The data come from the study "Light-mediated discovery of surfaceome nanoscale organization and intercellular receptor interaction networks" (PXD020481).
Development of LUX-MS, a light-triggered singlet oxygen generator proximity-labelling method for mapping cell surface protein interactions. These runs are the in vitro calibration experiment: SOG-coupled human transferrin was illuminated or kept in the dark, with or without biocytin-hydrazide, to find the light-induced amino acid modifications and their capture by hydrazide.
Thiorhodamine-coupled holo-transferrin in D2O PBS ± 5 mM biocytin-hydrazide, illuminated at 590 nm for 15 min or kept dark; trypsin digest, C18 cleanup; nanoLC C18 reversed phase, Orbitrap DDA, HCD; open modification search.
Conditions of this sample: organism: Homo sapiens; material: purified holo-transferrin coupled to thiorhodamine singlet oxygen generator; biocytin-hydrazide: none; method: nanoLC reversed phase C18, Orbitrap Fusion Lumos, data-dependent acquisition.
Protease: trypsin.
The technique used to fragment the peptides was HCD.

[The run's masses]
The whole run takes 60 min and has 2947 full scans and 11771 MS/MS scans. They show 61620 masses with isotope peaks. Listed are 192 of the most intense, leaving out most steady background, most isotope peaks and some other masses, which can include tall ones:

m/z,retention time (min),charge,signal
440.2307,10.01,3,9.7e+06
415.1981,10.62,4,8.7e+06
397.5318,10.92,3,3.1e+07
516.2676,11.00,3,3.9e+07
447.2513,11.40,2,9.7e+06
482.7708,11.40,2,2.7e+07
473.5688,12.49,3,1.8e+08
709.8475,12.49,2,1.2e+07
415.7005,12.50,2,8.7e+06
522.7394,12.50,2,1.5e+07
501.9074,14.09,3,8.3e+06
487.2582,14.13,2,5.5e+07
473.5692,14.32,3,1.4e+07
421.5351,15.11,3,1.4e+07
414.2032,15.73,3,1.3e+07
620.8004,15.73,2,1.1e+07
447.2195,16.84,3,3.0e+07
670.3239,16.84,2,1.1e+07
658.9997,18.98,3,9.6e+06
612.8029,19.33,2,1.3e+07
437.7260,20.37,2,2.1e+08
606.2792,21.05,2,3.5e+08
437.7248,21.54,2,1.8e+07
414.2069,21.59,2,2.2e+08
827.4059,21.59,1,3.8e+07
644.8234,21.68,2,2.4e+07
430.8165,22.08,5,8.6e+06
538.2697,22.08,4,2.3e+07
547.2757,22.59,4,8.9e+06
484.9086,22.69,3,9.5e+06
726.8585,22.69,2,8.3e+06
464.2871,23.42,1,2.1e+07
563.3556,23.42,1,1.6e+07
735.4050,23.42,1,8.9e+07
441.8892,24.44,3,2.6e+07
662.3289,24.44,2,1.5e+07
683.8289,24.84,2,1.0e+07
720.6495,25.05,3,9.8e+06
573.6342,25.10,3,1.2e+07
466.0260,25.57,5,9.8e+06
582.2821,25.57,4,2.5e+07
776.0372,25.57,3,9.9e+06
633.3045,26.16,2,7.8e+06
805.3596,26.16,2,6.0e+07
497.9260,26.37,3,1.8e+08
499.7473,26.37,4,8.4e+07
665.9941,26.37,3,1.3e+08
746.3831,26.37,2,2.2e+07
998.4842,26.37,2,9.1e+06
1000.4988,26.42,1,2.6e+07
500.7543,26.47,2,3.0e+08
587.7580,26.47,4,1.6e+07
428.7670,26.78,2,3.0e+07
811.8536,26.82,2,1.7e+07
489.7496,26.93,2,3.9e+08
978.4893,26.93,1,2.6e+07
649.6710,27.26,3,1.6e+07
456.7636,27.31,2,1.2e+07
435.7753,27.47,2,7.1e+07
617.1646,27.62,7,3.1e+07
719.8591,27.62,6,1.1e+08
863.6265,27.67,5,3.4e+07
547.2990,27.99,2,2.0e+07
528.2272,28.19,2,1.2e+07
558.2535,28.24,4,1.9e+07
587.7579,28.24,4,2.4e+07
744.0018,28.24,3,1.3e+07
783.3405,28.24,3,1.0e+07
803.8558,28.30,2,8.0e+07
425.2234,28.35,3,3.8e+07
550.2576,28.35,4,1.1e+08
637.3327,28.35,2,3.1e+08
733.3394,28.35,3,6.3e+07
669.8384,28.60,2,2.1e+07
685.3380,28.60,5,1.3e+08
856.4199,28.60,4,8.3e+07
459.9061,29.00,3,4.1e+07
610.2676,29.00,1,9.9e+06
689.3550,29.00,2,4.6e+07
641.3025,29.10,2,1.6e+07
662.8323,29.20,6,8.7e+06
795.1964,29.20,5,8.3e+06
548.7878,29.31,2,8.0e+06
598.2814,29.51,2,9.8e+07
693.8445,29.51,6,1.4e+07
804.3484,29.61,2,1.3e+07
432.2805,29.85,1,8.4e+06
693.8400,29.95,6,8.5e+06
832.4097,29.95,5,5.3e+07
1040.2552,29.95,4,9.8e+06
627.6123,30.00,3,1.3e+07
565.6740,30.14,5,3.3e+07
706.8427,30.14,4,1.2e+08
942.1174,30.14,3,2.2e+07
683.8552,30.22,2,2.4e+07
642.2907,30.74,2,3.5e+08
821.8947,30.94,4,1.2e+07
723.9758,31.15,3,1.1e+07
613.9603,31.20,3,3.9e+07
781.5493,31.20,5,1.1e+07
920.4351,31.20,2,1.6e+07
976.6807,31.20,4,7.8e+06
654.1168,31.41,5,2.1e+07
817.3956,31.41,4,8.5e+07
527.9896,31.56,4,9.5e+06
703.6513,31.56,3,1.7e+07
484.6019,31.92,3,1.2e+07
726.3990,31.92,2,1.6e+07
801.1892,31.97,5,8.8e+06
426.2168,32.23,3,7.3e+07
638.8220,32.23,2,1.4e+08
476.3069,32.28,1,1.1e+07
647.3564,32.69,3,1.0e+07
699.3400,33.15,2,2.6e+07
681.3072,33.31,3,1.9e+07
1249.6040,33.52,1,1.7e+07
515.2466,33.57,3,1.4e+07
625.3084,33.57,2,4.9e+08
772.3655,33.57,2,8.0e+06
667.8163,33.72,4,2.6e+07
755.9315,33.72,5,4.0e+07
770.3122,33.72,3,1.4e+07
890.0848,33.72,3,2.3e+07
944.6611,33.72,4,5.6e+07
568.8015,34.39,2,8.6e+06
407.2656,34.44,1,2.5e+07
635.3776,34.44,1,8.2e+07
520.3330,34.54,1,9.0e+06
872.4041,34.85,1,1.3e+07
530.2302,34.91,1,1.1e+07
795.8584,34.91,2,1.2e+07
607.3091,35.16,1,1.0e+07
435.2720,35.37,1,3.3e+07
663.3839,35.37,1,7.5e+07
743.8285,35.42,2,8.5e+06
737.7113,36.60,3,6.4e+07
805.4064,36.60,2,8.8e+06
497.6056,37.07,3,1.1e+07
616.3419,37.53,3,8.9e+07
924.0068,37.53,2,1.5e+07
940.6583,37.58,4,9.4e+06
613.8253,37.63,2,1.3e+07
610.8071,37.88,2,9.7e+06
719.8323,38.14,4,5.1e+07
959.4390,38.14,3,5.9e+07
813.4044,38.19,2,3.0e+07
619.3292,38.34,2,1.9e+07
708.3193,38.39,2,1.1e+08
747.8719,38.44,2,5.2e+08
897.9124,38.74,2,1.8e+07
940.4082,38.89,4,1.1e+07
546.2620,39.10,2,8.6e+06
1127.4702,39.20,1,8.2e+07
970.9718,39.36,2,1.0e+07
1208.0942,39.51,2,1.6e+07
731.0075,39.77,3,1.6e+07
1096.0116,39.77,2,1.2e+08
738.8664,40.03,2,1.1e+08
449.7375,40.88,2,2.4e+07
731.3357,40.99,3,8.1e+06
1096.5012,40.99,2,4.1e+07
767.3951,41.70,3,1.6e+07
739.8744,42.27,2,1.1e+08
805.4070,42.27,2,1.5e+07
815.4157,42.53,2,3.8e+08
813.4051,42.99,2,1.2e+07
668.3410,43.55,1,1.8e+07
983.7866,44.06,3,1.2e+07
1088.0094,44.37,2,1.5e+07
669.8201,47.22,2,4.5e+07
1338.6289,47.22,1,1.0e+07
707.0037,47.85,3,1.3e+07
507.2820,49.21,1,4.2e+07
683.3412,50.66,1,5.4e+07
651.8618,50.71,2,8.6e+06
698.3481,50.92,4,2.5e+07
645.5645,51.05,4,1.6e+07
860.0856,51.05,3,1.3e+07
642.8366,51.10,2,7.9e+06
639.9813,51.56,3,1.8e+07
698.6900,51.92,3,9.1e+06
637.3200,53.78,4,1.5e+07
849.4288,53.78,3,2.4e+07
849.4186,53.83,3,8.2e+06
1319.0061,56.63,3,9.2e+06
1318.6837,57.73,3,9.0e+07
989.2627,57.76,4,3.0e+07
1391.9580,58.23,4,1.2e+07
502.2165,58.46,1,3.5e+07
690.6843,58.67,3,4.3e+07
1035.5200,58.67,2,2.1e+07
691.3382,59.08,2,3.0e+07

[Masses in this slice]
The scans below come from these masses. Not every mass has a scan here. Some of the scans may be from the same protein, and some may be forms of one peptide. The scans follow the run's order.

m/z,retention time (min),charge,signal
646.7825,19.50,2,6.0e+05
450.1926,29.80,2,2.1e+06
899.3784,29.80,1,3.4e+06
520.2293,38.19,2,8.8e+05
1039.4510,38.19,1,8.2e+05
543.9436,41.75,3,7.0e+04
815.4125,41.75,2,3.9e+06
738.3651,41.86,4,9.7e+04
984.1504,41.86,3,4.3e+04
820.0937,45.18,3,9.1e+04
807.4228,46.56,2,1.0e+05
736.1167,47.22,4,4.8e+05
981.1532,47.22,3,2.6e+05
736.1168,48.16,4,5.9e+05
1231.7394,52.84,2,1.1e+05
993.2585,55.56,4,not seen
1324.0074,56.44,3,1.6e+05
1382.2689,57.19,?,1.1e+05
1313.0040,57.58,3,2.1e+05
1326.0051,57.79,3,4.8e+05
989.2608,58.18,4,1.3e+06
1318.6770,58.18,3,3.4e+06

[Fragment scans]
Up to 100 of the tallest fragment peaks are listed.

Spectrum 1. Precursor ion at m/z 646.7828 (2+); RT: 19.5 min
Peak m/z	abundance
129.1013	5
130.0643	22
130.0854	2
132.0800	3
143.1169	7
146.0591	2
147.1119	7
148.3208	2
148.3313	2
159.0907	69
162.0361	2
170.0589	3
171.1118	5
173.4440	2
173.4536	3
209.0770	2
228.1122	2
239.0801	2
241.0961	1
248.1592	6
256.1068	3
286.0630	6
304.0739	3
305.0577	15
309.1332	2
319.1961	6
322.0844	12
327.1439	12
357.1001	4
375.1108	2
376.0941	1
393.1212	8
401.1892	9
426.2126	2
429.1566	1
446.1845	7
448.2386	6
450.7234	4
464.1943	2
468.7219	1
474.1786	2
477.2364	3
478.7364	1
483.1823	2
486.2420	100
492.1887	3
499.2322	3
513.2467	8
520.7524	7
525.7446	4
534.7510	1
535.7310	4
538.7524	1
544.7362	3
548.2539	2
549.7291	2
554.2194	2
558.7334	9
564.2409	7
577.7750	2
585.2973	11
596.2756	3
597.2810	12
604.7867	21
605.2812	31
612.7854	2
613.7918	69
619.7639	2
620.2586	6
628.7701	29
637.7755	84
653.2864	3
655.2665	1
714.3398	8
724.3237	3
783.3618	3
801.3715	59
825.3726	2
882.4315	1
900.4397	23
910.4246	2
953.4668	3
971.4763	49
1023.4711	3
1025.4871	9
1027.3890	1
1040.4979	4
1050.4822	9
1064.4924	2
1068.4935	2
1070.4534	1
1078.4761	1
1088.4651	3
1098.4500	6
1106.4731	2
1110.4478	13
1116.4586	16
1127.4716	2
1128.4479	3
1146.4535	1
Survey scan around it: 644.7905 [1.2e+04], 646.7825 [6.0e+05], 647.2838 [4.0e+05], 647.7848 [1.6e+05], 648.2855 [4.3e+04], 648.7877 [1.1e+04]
Candidate peptides:
1) WC(diox)AVSEHEATK (0.90)
Assigned peaks: 147.1119 -> y(1), 248.1592 -> y(2), 319.1961 -> y(3), 448.2386 -> y(4), 585.2973 -> y(5), 714.3398 -> y(6), 801.3715 -> y(7), 401.1892 -> y(7)^2+, 900.4397 -> y(8), 450.7234 -> y(8)^2+, 971.4763 -> y(9), 486.2420 -> y(9)^2+, 1106.4731 -> y(10), 322.0844 -> b(2), 393.1212 -> b(3), 492.1887 -> b(4), 1146.4535 -> b(10), 129.1013 -> y(1)-H2O, 130.0854 -> y(1)-NH3, 783.3618 -> y(7)-H2O, 882.4315 -> y(8)-H2O, 953.4668 -> y(9)-H2O, 477.2364 -> y(9)-H2O^2+, 1088.4651 -> y(10)-H2O, 544.7362 -> y(10)-H2O^2+, 304.0739 -> b(2)-H2O, 375.1108 -> b(3)-H2O, 474.1786 -> b(4)-H2O, 1027.3890 -> b(9)-H2O, 1128.4479 -> b(10)-H2O, 464.1943 -> a(4), 637.7755 -> precursor-H2O^2+, 143.1169 -> AV-CO internal, 171.1118 -> AV internal, 483.1823 -> SEHE internal, 159.0907 -> immonium W

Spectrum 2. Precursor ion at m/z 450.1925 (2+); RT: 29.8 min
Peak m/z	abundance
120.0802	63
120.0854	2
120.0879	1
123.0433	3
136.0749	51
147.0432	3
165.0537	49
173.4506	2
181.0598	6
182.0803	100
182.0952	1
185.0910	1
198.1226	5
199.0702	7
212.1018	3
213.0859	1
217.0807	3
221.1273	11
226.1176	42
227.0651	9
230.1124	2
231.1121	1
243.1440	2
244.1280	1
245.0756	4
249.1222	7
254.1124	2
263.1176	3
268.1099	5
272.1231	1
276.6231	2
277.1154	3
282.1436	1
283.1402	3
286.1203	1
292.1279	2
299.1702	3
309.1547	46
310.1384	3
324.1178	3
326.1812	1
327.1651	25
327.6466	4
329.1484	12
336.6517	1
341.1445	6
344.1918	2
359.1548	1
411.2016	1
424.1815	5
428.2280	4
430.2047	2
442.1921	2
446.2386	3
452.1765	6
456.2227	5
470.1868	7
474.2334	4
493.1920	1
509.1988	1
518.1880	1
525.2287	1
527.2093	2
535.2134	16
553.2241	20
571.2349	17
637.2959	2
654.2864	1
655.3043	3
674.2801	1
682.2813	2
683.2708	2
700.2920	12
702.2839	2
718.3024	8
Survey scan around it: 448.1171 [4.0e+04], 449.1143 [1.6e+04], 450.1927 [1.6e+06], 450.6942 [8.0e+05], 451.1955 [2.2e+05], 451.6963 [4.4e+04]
Candidate peptides:
1) EDPQTFY (0.90)
Assigned peaks: 182.0803 -> y(1), 329.1484 -> y(2), 655.3043 -> y(5), 245.0756 -> b(2), 470.1868 -> b(4), 571.2349 -> b(5), 718.3024 -> b(6), 637.2959 -> y(5)-H2O, 227.0651 -> b(2)-H2O, 324.1178 -> b(3)-H2O, 452.1765 -> b(4)-H2O, 553.2241 -> b(5)-H2O, 700.2920 -> b(6)-H2O, 217.0807 -> a(2), 442.1921 -> a(4), 185.0910 -> DP-CO internal, 198.1226 -> PQ-CO internal, 212.1018 -> QT-H2O internal, 213.0859 -> DP internal, 221.1273 -> TF-CO internal, 226.1176 -> PQ internal, 230.1124 -> QT internal, 231.1121 -> TF-H2O internal, 249.1222 -> TF internal, 309.1547 -> PQT-H2O internal, 327.1651 -> PQT internal, 341.1445 -> DPQ internal, 474.2334 -> PQTF internal, 120.0802 -> immonium F, 136.0749 -> immonium Y

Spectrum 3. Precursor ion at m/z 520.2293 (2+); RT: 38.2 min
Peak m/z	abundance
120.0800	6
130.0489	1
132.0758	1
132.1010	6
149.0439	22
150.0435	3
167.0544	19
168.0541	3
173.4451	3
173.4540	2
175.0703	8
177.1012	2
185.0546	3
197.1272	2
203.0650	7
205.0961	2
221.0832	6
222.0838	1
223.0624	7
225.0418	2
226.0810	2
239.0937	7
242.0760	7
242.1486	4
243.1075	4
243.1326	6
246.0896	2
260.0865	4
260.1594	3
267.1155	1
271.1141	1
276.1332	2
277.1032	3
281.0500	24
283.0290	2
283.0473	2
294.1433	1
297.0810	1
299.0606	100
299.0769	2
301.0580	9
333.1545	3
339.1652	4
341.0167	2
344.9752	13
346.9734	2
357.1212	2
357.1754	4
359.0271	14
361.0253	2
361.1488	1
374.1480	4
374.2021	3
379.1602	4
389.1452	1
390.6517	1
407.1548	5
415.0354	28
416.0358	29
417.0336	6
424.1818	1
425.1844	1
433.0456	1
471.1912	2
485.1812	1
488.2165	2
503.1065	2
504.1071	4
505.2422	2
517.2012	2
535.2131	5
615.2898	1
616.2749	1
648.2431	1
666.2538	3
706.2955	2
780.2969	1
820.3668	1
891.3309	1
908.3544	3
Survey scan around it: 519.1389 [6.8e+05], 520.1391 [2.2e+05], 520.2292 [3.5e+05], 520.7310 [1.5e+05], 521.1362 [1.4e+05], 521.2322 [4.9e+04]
Candidate peptides:
1) DSGFQMNQL (0.99)
Assigned peaks: 132.1010 -> y(1), 260.1594 -> y(2), 374.2021 -> y(3), 505.2422 -> y(4), 203.0650 -> b(2), 260.0865 -> b(3), 407.1548 -> b(4), 535.2131 -> b(5), 666.2538 -> b(6), 780.2969 -> b(7), 908.3544 -> b(8), 242.1486 -> y(2)-H2O, 243.1326 -> y(2)-NH3, 357.1754 -> y(3)-NH3, 488.2165 -> y(4)-NH3, 616.2749 -> y(5)-NH3, 820.3668 -> y(7)-NH3, 185.0546 -> b(2)-H2O, 242.0760 -> b(3)-H2O, 389.1452 -> b(4)-H2O, 517.2012 -> b(5)-H2O, 648.2431 -> b(6)-H2O, 891.3309 -> b(8)-NH3, 175.0703 -> a(2), 379.1602 -> a(4), 120.0800 -> immonium F

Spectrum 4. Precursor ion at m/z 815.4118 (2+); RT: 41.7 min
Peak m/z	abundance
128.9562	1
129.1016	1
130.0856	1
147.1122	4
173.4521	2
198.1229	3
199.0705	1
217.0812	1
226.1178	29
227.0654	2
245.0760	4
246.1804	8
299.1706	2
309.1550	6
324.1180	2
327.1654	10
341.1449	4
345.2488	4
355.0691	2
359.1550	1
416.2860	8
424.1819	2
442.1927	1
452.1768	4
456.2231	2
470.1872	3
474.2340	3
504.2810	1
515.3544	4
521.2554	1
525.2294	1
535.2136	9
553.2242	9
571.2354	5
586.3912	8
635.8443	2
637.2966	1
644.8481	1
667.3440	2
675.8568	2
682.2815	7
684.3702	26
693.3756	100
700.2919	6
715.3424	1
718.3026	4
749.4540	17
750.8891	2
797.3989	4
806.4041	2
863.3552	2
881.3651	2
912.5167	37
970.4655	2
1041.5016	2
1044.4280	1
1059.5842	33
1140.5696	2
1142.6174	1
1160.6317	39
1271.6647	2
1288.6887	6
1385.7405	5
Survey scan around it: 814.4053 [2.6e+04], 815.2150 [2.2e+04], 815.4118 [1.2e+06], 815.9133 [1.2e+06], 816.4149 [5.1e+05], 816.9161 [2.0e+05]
Relative to scan 2, the neutral mass is about 730.44 Da heavier. The peaks in common include scan 2's b(2), b(4), b(5) and b(6). Moved by the same mass: that scan's y(1) to 912.5167 (y(8) here), y(2) to 1059.5842 (y(9) here), y(5) to 1385.7405 (y(12) here).
Candidate peptides:
1) EDPQTFYYAVAVVK (0.99)
Assigned peaks: 147.1122 -> y(1), 246.1804 -> y(2), 345.2488 -> y(3), 416.2860 -> y(4), 515.3544 -> y(5), 586.3912 -> y(6), 749.4540 -> y(7), 912.5167 -> y(8), 1059.5842 -> y(9), 1160.6317 -> y(10), 1288.6887 -> y(11), 644.8481 -> y(11)^2+, 1385.7405 -> y(12), 693.3756 -> y(12)^2+, 750.8891 -> y(13)^2+, 245.0760 -> b(2), 470.1872 -> b(4), 571.2354 -> b(5), 718.3026 -> b(6), 881.3651 -> b(7), 1044.4280 -> b(8), 129.1016 -> y(1)-H2O, 130.0856 -> y(1)-NH3, 1142.6174 -> y(10)-H2O, 1271.6647 -> y(11)-NH3, 635.8443 -> y(11)-H2O^2+, 684.3702 -> y(12)-H2O^2+, 227.0654 -> b(2)-H2O, 324.1180 -> b(3)-H2O, 452.1768 -> b(4)-H2O, 553.2242 -> b(5)-H2O, 700.2919 -> b(6)-H2O, 863.3552 -> b(7)-H2O, 217.0812 -> a(2), 442.1927 -> a(4), 806.4041 -> precursor-H2O^2+, 198.1229 -> PQ-CO internal, 226.1178 -> PQ internal, 309.1550 -> PQT-H2O internal, 327.1654 -> PQT internal, 341.1449 -> DPQ internal, 474.2340 -> PQTF internal, 637.2966 -> PQTFY internal

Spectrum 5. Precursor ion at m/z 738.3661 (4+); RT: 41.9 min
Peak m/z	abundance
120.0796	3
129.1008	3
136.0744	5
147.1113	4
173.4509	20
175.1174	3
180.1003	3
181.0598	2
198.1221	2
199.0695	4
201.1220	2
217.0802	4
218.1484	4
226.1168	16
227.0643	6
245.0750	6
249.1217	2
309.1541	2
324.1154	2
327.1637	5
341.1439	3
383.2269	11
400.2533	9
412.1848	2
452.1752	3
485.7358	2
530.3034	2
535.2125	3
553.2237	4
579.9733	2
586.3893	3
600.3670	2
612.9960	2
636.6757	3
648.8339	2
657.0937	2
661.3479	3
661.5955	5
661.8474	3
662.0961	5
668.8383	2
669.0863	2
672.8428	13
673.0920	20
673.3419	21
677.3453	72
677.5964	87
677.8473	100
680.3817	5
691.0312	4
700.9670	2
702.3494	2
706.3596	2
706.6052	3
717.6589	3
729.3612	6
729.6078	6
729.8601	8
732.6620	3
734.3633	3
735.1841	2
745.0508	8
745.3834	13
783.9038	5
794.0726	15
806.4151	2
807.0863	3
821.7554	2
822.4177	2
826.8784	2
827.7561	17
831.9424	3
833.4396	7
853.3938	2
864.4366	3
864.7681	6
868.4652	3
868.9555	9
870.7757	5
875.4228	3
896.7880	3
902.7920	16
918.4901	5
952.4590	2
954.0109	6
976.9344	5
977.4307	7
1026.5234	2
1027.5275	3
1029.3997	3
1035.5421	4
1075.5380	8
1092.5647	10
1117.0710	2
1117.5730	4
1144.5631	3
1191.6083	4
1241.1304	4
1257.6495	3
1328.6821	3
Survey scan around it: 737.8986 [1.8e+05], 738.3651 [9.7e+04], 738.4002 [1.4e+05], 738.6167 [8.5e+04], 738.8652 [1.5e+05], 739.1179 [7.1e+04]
Candidate peptides:
1) EDPQTFYYAVAVVKKDSGFQM(ox)NQLR (0.99)
Assigned peaks: 175.1174 -> y(1), 530.3034 -> y(4), 952.4590 -> y(7), 734.3633 -> y(12)^2+, 783.9038 -> y(13)^2+, 833.4396 -> y(14)^2+, 868.9555 -> y(15)^2+, 918.4901 -> y(16)^2+, 954.0109 -> y(17)^2+, 1035.5421 -> y(18)^2+, 1117.0710 -> y(19)^2+, 745.0508 -> y(19)^3+, 794.0726 -> y(20)^3+, 1241.1304 -> y(21)^2+, 827.7561 -> y(21)^3+, 902.7920 -> y(23)^3+, 677.3453 -> y(23)^4+, 245.0750 -> b(2), 227.0643 -> b(2)-H2O, 324.1154 -> b(3)-H2O, 452.1752 -> b(4)-H2O, 553.2237 -> b(5)-H2O, 217.0802 -> a(2), 309.1541 -> PQT-H2O internal, 327.1637 -> PQT internal, 341.1439 -> DPQ internal, 412.1848 -> TFY internal, 120.0796 -> immonium F, 136.0744 -> immonium Y, 677.5964 -> y(23)^4+ isotope, 677.8473 -> y(23)^4+ 2nd isotope, 745.3834 -> y(19)^3+ isotope, 1117.5730 -> y(19)^2+ isotope

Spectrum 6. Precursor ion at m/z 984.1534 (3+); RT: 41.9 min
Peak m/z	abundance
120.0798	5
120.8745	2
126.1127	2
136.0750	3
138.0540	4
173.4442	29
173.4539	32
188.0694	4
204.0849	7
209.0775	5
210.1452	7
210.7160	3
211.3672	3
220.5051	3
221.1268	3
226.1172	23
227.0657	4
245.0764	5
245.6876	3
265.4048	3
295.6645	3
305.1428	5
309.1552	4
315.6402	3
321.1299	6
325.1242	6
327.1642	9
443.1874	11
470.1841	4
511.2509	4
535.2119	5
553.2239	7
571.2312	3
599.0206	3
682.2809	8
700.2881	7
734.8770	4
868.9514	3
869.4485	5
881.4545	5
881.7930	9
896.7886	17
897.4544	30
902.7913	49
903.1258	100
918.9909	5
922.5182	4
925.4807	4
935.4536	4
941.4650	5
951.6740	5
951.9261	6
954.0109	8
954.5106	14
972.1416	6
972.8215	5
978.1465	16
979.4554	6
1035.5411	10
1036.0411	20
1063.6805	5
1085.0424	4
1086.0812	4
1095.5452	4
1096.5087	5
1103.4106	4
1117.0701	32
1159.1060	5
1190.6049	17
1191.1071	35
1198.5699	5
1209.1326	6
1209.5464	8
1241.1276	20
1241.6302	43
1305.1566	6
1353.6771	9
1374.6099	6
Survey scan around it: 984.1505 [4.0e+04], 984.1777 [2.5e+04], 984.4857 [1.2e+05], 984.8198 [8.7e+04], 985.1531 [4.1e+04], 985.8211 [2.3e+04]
The same neutral mass as scan 5, in a different charge state and at about the same time. The peaks in common include that scan's b(2), y(15)^2+, y(17)^2+, y(18)^2+, y(19)^2+, y(21)^2+ and y(23)^3+.
Candidate peptides:
1) EDPQTFYYAVAVVKKDSGFQM(ox)NQLR (0.90)
Assigned peaks: 1096.5087 -> y(9), 868.9514 -> y(15)^2+, 954.0109 -> y(17)^2+, 1035.5411 -> y(18)^2+, 1117.0701 -> y(19)^2+, 1190.6049 -> y(20)^2+, 1241.1276 -> y(21)^2+, 1305.1566 -> y(22)^2+, 1353.6771 -> y(23)^2+, 902.7913 -> y(23)^3+, 245.0764 -> b(2), 470.1841 -> b(4), 571.2312 -> b(5), 935.4536 -> y(7)-NH3, 1209.1326 -> y(21)-CH4SO^2+, 227.0657 -> b(2)-H2O, 553.2239 -> b(5)-H2O, 700.2881 -> b(6)-H2O, 978.1465 -> precursor-H2O^3+, 309.1552 -> PQT-H2O internal, 327.1642 -> PQT internal, 120.0798 -> immonium F, 136.0750 -> immonium Y, 869.4485 -> y(15)^2+ isotope, 903.1258 -> y(23)^3+ isotope, 954.5106 -> y(17)^2+ isotope, 1036.0411 -> y(18)^2+ isotope, 1191.1071 -> y(20)^2+ isotope, 1241.6302 -> y(21)^2+ isotope

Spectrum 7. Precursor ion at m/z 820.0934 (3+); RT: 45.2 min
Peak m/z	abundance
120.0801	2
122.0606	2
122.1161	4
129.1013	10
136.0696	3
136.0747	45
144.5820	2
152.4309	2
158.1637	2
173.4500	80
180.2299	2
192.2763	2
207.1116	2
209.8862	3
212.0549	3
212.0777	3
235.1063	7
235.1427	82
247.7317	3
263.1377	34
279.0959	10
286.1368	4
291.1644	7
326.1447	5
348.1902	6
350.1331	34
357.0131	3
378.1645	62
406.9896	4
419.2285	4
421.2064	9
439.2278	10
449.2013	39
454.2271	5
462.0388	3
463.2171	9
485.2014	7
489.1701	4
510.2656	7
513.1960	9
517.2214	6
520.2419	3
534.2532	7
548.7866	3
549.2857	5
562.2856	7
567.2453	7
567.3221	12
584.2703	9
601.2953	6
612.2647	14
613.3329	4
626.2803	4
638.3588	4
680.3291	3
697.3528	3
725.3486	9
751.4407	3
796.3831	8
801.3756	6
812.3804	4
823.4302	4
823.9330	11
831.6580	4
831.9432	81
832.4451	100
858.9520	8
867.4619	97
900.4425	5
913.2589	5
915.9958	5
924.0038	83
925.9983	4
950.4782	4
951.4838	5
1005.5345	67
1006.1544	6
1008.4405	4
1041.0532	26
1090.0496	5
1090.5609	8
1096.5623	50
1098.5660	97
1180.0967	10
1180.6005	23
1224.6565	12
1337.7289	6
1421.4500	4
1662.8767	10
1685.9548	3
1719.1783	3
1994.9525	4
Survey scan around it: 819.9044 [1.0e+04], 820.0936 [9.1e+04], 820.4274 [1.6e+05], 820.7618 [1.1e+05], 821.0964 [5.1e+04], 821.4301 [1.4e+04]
Candidate peptides:
1) VYDAYLAPNNLKPVVAEFYGSK (0.99)
Assigned peaks: 291.1644 -> y(3), 454.2271 -> y(4), 601.2953 -> y(5), 801.3756 -> y(7), 900.4425 -> y(8), 1096.5623 -> y(10), 548.7866 -> y(10)^2+, 1224.6565 -> y(11), 1337.7289 -> y(12), 1662.8767 -> y(15), 831.9432 -> y(15)^2+, 867.4619 -> y(16)^2+, 924.0038 -> y(17)^2+, 1005.5345 -> y(18)^2+, 1041.0532 -> y(19)^2+, 1098.5660 -> y(20)^2+, 1180.0967 -> y(21)^2+, 263.1377 -> b(2), 378.1645 -> b(3), 449.2013 -> b(4), 612.2647 -> b(5), 725.3486 -> b(6), 796.3831 -> b(7), 129.1013 -> y(1)-H2O, 584.2703 -> y(5)-NH3, 823.4302 -> y(15)-NH3^2+, 858.9520 -> y(16)-NH3^2+, 1090.0496 -> y(20)-NH3^2+, 235.1427 -> a(2), 421.2064 -> a(4), 697.3528 -> a(6), 207.1116 -> AY-CO internal, 235.1063 -> AY internal, 279.0959 -> YD internal, 326.1447 -> PNN internal, 348.1902 -> AYL internal, 350.1331 -> YDA internal, 419.2285 -> AYLA internal, 439.2278 -> PNNL internal, 463.2171 -> DAYL internal, 513.1960 -> YDAY internal, 567.3221 -> PNNLK internal, 120.0801 -> immonium F, 136.0747 -> immonium Y, 832.4451 -> y(15)^2+ isotope, 1090.5609 -> y(20)-NH3^2+ isotope, 1180.6005 -> y(21)^2+ isotope

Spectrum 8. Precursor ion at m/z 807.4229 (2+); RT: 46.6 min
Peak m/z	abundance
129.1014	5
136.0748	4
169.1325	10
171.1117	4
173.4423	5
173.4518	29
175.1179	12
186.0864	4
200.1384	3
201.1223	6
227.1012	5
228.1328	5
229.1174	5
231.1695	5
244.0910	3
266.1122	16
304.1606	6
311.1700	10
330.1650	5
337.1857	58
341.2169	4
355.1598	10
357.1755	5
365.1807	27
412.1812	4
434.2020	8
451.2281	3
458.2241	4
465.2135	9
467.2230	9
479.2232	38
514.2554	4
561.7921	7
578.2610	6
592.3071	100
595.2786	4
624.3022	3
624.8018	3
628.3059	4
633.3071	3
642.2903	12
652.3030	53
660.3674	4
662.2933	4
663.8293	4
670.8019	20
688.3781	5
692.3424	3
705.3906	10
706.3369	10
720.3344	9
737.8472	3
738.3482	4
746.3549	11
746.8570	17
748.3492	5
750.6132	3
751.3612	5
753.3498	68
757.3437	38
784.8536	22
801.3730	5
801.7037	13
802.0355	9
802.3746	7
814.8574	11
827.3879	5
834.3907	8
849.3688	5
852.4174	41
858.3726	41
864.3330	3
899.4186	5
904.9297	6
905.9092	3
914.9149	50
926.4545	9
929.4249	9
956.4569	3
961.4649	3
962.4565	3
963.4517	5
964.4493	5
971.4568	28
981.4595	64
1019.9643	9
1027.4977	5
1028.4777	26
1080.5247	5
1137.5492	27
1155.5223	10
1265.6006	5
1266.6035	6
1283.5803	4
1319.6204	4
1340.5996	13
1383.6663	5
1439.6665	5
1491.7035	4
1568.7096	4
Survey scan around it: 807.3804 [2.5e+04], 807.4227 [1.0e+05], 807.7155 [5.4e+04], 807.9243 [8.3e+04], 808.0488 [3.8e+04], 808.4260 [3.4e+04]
Candidate peptides:
1) AIAANEADAVTLDAGLV (0.50)
Assigned peaks: 231.1695 -> y(2), 688.3781 -> y(7), 827.3879 -> b(9), 926.4545 -> b(10), 1027.4977 -> b(11), 1383.6663 -> b(15), 341.2169 -> y(4)-H2O, 624.3022 -> b(7)-NH3, 738.3482 -> b(8)-H2O

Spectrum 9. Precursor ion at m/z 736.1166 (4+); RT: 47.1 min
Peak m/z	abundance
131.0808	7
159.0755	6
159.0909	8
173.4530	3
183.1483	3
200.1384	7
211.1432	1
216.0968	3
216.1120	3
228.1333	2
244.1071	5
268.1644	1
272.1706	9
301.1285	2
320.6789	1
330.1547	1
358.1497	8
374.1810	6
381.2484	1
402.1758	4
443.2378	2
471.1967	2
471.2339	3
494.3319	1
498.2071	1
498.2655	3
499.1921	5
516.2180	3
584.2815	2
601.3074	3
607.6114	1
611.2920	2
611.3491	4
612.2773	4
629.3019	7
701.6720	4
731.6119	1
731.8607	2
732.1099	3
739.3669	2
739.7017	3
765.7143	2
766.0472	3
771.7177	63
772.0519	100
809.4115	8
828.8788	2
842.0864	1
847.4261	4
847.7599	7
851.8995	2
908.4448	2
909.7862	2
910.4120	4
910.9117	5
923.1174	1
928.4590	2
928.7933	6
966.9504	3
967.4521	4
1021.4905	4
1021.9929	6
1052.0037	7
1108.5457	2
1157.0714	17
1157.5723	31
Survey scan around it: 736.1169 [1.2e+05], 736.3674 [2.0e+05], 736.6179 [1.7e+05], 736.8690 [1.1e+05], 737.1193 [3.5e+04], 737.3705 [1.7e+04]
Candidate peptides: not identified

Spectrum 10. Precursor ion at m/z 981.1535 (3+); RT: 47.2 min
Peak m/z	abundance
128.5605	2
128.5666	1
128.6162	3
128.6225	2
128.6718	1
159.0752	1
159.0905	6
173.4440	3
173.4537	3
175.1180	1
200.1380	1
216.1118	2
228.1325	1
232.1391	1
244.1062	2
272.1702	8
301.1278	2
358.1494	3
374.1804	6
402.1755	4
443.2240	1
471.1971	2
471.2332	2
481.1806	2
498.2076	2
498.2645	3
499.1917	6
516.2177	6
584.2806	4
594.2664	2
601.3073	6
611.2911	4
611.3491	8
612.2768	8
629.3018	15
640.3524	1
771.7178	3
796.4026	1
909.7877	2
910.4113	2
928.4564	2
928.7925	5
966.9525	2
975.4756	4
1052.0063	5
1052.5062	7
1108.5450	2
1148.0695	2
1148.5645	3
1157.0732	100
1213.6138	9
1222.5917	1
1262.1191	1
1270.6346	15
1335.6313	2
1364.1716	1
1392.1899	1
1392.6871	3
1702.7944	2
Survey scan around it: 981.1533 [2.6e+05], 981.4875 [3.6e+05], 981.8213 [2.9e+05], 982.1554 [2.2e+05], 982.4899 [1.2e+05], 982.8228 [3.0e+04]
Candidate peptides:
1) SCHTGLGRSAGW(ox)NIPIGLLYCDLPEPR (0.20)
2) SCHTGLGRSAGWNIP(ox)IGLLYCDLPEPR (0.10)
3) SCH(ox)TGLGRSAGWNIPIGLLYCDLPEPR (0.05)
Assigned peaks for the first candidate: 175.1180 -> y(1), 272.1702 -> y(2), 498.2645 -> y(4), 611.3491 -> y(5), 1108.5450 -> b(21)^2+, 1222.5917 -> b(23)^2+, 1335.6313 -> b(25)^2+, 1262.1191 -> b(24)-H2O^2+, 975.4756 -> precursor-NH3^3+, 159.0905 -> immonium W

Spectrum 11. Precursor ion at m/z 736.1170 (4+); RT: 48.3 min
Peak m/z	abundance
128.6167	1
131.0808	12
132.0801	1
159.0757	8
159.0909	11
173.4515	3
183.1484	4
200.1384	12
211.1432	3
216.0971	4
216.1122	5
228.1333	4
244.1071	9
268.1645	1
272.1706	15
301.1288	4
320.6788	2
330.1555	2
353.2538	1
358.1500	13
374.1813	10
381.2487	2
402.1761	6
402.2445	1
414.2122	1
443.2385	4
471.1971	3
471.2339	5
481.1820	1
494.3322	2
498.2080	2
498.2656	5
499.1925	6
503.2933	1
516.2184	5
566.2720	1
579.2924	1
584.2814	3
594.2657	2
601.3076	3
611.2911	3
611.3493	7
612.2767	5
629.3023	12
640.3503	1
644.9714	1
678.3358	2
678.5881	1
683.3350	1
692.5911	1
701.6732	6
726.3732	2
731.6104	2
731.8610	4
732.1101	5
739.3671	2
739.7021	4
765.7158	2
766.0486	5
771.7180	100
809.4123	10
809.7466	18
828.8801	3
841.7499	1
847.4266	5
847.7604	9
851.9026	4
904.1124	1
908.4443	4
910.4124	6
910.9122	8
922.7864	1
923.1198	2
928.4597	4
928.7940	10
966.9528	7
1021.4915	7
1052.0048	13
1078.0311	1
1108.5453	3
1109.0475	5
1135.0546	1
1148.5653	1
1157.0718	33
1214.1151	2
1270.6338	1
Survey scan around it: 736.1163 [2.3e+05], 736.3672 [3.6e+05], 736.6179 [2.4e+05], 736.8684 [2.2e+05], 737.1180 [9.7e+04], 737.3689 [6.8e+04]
Candidate peptides: no reliable match

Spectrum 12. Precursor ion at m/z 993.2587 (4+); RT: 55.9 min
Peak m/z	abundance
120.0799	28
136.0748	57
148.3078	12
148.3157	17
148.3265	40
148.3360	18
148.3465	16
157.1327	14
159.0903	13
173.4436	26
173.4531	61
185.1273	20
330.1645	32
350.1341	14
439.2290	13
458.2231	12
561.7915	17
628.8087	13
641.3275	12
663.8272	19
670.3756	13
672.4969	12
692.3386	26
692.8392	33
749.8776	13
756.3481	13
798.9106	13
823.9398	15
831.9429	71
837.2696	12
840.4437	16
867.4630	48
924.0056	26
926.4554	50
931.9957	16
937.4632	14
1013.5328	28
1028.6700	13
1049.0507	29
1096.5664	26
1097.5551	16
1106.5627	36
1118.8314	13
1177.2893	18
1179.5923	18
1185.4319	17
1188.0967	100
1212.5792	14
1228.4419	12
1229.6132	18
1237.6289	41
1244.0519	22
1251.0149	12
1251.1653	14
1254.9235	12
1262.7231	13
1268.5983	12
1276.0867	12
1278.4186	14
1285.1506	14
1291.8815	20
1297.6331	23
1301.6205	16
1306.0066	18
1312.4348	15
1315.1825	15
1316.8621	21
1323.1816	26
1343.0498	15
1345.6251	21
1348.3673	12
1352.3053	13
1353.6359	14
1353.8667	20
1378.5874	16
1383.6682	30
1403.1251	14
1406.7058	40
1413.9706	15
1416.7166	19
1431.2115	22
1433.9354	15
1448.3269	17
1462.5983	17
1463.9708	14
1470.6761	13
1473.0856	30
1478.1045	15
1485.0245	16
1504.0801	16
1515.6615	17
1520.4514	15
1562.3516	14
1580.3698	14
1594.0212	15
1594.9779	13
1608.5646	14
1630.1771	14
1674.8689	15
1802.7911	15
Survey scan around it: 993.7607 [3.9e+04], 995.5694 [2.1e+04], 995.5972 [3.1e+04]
Candidate peptides: none found

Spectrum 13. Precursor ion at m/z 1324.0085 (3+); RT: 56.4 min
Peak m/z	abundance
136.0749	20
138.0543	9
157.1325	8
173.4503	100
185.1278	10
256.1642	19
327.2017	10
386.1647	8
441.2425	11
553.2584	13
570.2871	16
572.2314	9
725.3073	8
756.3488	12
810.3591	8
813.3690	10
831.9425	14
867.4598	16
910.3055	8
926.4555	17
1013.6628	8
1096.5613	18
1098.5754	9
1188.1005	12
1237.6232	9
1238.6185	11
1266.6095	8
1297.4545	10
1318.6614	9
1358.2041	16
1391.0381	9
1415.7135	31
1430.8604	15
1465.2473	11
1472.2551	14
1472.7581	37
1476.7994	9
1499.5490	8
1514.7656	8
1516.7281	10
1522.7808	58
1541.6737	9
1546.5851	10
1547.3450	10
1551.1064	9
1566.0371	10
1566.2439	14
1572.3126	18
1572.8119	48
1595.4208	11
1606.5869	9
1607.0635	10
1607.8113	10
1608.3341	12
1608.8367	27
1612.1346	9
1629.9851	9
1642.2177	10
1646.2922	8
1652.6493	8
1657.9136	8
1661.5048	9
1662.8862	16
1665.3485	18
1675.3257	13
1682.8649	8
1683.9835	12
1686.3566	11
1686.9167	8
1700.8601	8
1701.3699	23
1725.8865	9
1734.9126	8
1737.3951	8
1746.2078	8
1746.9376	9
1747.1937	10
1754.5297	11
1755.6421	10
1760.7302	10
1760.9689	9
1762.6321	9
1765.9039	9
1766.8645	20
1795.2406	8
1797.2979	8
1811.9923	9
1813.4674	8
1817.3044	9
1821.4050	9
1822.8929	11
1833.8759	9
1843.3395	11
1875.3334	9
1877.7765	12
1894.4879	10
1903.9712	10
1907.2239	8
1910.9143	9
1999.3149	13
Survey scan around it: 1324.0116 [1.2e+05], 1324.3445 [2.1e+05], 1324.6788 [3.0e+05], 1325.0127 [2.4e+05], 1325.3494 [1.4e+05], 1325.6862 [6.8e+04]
Candidate peptides: no reliable match

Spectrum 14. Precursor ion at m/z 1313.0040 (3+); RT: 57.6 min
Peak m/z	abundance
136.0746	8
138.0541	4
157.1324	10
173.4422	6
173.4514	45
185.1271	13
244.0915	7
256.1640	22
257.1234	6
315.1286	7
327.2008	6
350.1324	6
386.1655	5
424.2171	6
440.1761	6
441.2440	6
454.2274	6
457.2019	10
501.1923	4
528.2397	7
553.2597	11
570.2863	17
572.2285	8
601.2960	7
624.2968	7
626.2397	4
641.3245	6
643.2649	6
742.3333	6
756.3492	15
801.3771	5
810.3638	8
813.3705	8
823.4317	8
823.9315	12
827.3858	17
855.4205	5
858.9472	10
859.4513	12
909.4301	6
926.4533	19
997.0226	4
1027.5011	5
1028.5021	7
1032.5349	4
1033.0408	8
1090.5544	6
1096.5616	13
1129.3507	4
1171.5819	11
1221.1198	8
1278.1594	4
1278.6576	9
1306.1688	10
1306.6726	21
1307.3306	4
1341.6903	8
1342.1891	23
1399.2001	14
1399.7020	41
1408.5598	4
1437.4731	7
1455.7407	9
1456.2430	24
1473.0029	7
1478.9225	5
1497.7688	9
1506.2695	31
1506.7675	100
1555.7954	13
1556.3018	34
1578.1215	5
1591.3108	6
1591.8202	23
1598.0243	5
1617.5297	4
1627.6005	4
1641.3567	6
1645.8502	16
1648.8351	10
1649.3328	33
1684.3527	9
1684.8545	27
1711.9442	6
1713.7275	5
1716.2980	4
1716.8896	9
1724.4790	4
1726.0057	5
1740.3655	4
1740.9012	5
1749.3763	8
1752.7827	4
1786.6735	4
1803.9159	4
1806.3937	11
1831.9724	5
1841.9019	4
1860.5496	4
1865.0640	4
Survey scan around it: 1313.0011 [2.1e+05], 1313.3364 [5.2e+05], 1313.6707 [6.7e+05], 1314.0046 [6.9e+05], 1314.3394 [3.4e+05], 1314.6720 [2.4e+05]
Candidate peptides:
1) AIAANEADAVTLDAGLVYDAYLAPN(-nh3)NLKPVVAEFYGSK (0.35)
2) AIAANEADAVTLDAGLVYDAYLAPNN(-nh3)LKPVVAEFYGSK (0.35)
Assigned peaks for the first candidate: 454.2274 -> y(4), 601.2960 -> y(5), 801.3771 -> y(7), 1096.5616 -> y(10), 1645.8502 -> y(15), 823.4317 -> y(15)^2+, 1716.8896 -> y(16), 858.9472 -> y(16)^2+, 997.0226 -> y(18)^2+, 1032.5349 -> y(19)^2+, 1171.5819 -> y(21)^2+, 1221.1198 -> y(22)^2+, 1306.1688 -> y(24)^2+, 1341.6903 -> y(25)^2+, 1399.2001 -> y(26)^2+, 1455.7407 -> y(27)^2+, 1506.2695 -> y(28)^2+, 1555.7954 -> y(29)^2+, 1591.3108 -> y(30)^2+, 1648.8351 -> y(31)^2+, 1684.3527 -> y(32)^2+, 185.1271 -> b(2), 256.1640 -> b(3), 327.2008 -> b(4), 441.2440 -> b(5), 570.2863 -> b(6), 641.3245 -> b(7), 756.3492 -> b(8), 827.3858 -> b(9), 926.4533 -> b(10), 1027.5011 -> b(11), 1740.3655 -> y(33)-NH3^2+, 424.2171 -> b(5)-NH3, 553.2597 -> b(6)-NH3, 624.2968 -> b(7)-NH3, 810.3638 -> b(9)-NH3, 909.4301 -> b(10)-NH3, 157.1324 -> a(2), 1307.3306 -> precursor-NH3^3+, 244.0915 -> DAG internal, 257.1234 -> AAN internal, 315.1286 -> ANE internal, 350.1324 -> YDA internal, 386.1655 -> AANE internal, 440.1761 -> EFY internal, 136.0746 -> immonium Y, 823.9315 -> y(15)^2+ isotope, 859.4513 -> y(16)^2+ isotope, 1033.0408 -> y(19)^2+ isotope, 1306.6726 -> y(24)^2+ isotope, 1342.1891 -> y(25)^2+ isotope, 1399.7020 -> y(26)^2+ isotope, 1456.2430 -> y(27)^2+ isotope, 1506.7675 -> y(28)^2+ isotope, 1556.3018 -> y(29)^2+ isotope, 1649.3328 -> y(31)^2+ isotope, 1684.8545 -> y(32)^2+ isotope

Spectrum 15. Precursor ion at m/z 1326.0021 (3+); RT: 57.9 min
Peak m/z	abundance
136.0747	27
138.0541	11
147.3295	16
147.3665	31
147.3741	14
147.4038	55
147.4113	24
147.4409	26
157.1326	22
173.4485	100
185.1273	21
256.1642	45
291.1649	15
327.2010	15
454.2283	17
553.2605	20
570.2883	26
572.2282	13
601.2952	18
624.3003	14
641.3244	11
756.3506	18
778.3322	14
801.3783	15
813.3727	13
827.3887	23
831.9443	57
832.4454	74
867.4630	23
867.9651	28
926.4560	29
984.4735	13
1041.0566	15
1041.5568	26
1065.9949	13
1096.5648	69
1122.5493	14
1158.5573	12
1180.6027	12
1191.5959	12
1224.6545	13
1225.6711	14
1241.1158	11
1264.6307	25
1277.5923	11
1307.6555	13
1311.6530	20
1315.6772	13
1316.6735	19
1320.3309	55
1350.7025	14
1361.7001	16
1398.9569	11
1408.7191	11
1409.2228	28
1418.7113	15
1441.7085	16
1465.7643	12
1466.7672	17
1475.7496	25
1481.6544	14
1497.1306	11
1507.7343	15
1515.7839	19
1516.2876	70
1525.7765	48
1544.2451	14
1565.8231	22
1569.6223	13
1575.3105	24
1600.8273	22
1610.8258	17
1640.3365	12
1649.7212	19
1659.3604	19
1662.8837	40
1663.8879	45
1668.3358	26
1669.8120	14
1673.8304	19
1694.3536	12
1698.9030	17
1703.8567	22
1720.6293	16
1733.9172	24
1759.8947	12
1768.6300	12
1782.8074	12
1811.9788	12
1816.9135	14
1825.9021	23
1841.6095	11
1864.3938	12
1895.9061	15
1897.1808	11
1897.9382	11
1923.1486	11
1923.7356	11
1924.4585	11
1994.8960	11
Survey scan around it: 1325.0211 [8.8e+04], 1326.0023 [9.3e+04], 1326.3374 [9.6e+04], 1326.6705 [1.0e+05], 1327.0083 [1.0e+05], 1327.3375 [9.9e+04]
Compared with scan 7, the neutral mass is about 1517.73 Da heavier. Recurring here: scan 7's y(5), y(7), y(10), y(11), y(15), y(15)^2+, y(16)^2+ and y(19)^2+. Moved by the same mass: that scan's b(3) to 1895.9061 (b(19) here).
Candidate peptides:
1) AIAANEADAVTLDAGLVYDAYLAPNNLKPVVAEFYGSK plus a sodium ion in place of a proton (+21.982 Da), site not determined (0.90)
Assigned peaks: 291.1649 -> y(3), 454.2283 -> y(4), 601.2952 -> y(5), 801.3783 -> y(7), 1096.5648 -> y(10), 1224.6545 -> y(11), 1565.8231 -> y(14), 1662.8837 -> y(15), 831.9443 -> y(15)^2+, 1733.9172 -> y(16), 867.4630 -> y(16)^2+, 1041.0566 -> y(19)^2+, 1418.7113 -> y(26)^2+, 1525.7765 -> y(28)^2+, 1575.3105 -> y(29)^2+, 1610.8258 -> y(30)^2+, 1668.3358 -> y(31)^2+, 1703.8567 -> y(32)^2+, 1264.6307 -> y(36)^3+, 185.1273 -> b(2), 256.1642 -> b(3), 327.2010 -> b(4), 570.2883 -> b(6), 641.3244 -> b(7), 756.3506 -> b(8), 827.3887 -> b(9), 926.4560 -> b(10), 1895.9061 -> b(19), 1316.6735 -> y(24)-H2O^2+, 553.2605 -> b(6)-NH3, 624.3003 -> b(7)-NH3, 157.1326 -> a(2), 1320.3309 -> precursor-NH3^3+, 136.0747 -> immonium Y, 832.4454 -> y(15)^2+ isotope, 867.9651 -> y(16)^2+ isotope, 1041.5568 -> y(19)^2+ isotope, 1663.8879 -> y(15) isotope

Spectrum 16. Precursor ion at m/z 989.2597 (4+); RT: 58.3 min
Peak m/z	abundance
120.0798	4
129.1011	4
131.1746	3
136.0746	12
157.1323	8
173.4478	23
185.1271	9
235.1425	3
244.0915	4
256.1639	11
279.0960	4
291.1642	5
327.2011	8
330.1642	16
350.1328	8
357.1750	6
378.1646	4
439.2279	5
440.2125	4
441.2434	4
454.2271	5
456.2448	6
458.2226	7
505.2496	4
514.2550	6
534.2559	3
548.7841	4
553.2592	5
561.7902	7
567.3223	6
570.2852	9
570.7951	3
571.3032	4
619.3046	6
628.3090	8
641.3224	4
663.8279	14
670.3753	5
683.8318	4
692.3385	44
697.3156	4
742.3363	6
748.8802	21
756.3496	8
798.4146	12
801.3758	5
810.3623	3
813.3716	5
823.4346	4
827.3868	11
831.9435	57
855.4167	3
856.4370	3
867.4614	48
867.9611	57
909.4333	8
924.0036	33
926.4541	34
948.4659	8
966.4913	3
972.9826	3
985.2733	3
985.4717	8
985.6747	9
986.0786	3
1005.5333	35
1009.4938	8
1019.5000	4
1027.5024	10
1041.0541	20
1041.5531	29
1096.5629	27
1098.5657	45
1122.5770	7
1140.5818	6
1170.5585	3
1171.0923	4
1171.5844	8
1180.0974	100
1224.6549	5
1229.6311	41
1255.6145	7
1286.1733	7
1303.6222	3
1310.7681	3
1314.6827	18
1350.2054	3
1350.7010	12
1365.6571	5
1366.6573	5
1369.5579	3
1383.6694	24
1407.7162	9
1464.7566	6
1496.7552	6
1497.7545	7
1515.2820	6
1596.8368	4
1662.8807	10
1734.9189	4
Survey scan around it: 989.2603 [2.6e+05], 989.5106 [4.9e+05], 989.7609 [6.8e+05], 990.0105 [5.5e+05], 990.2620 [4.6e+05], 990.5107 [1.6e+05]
Relative to scan 15, the neutral mass is about 21.97 Da lighter. Shared peaks include that scan's y(4), y(7), y(10), y(11), y(15), y(15)^2+, y(16)^2+ and y(19)^2+. Shifted by that mass, divided by the ion's charge: that scan's y(26)^2+ to 1407.7162.
Candidate peptides:
1) AIAANEADAVTLDAGLVYDAYLAPNNLKPVVAEFYGSK (0.99)
Assigned peaks: 291.1642 -> y(3), 454.2271 -> y(4), 801.3758 -> y(7), 1096.5629 -> y(10), 548.7841 -> y(10)^2+, 1224.6549 -> y(11), 1662.8807 -> y(15), 831.9435 -> y(15)^2+, 867.4614 -> y(16)^2+, 924.0036 -> y(17)^2+, 1005.5333 -> y(18)^2+, 1041.0541 -> y(19)^2+, 1098.5657 -> y(20)^2+, 1180.0974 -> y(21)^2+, 1229.6311 -> y(22)^2+, 1286.1733 -> y(23)^2+, 1314.6827 -> y(24)^2+, 1350.2054 -> y(25)^2+, 1407.7162 -> y(26)^2+, 185.1271 -> b(2), 256.1639 -> b(3), 327.2011 -> b(4), 441.2434 -> b(5), 570.2852 -> b(6), 641.3224 -> b(7), 756.3496 -> b(8), 827.3868 -> b(9), 926.4541 -> b(10), 1027.5024 -> b(11), 1140.5818 -> b(12), 1255.6145 -> b(13), 1383.6694 -> b(15), 1496.7552 -> b(16), 129.1011 -> y(1)-H2O, 823.4346 -> y(15)-NH3^2+, 1171.0923 -> y(21)-H2O^2+, 1171.5844 -> y(21)-NH3^2+, 553.2592 -> b(6)-NH3, 810.3623 -> b(9)-NH3, 909.4333 -> b(10)-NH3, 1009.4938 -> b(11)-H2O, 1122.5770 -> b(12)-H2O, 1365.6571 -> b(15)-H2O, 157.1323 -> a(2), 244.0915 -> NE internal, 279.0960 -> YD internal, 330.1642 -> TLD internal, 350.1328 -> YDA internal, 357.1750 -> ADAV internal, 378.1646 -> VYD internal, 439.2279 -> PNNL internal, 567.3223 -> PNNLK internal, 120.0798 -> immonium F, 136.0746 -> immonium Y, 867.9611 -> y(16)^2+ isotope, 1041.5531 -> y(19)^2+ isotope, 1366.6573 -> b(15)-H2O isotope, 1497.7545 -> b(16) isotope

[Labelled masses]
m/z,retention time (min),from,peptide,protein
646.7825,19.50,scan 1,WC(diox)AVSEHEATK,TF
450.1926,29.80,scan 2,EDPQTFY,TF
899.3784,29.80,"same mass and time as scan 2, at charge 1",EDPQTFY,TF
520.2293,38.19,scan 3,DSGFQMNQL,TF
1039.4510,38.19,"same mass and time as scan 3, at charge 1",DSGFQMNQL,TF
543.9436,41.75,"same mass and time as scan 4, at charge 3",EDPQTFYYAVAVVK,TF
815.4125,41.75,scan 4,EDPQTFYYAVAVVK,TF
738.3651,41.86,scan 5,EDPQTFYYAVAVVKKDSGFQM(ox)NQLR,TF
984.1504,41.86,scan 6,EDPQTFYYAVAVVKKDSGFQM(ox)NQLR,TF
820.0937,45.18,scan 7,VYDAYLAPNNLKPVVAEFYGSK,TF
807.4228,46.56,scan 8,AIAANEADAVTLDAGLV (only a guess),"TF, if the peptide is right"
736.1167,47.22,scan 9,no label,-
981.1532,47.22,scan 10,SCHTGLGRSAGW(ox)NIPIGLLYCDLPEPR (only a guess),"TF, if the peptide is right"
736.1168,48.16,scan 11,no label,-
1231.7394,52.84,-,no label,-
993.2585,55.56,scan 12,no label,-
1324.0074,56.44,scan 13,no label,-
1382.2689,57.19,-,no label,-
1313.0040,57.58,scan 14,AIAANEADAVTLDAGLVYDAYLAPN(-nh3)NLKPVVAEFYGSK (only a guess),"TF, if the peptide is right"
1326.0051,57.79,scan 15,"AIAANEADAVTLDAGLVYDAYLAPNNLKPVVAEFYGSK, carrying a sodium ion in place of a proton (+21.982 Da) at an undetermined site",TF
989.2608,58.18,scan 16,AIAANEADAVTLDAGLVYDAYLAPNNLKPVVAEFYGSK,TF
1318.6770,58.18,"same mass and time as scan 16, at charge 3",AIAANEADAVTLDAGLVYDAYLAPNNLKPVVAEFYGSK,TF

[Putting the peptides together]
- Scans 1, 2, 3, 4, 5, 6, 7, 15 and 16: 7 peptides of Serotransferrin (TF, P02787). These scans cover residues 27-37 and 70-132 of its 698 residues. Scans 8, 10 and 14 may belong here too.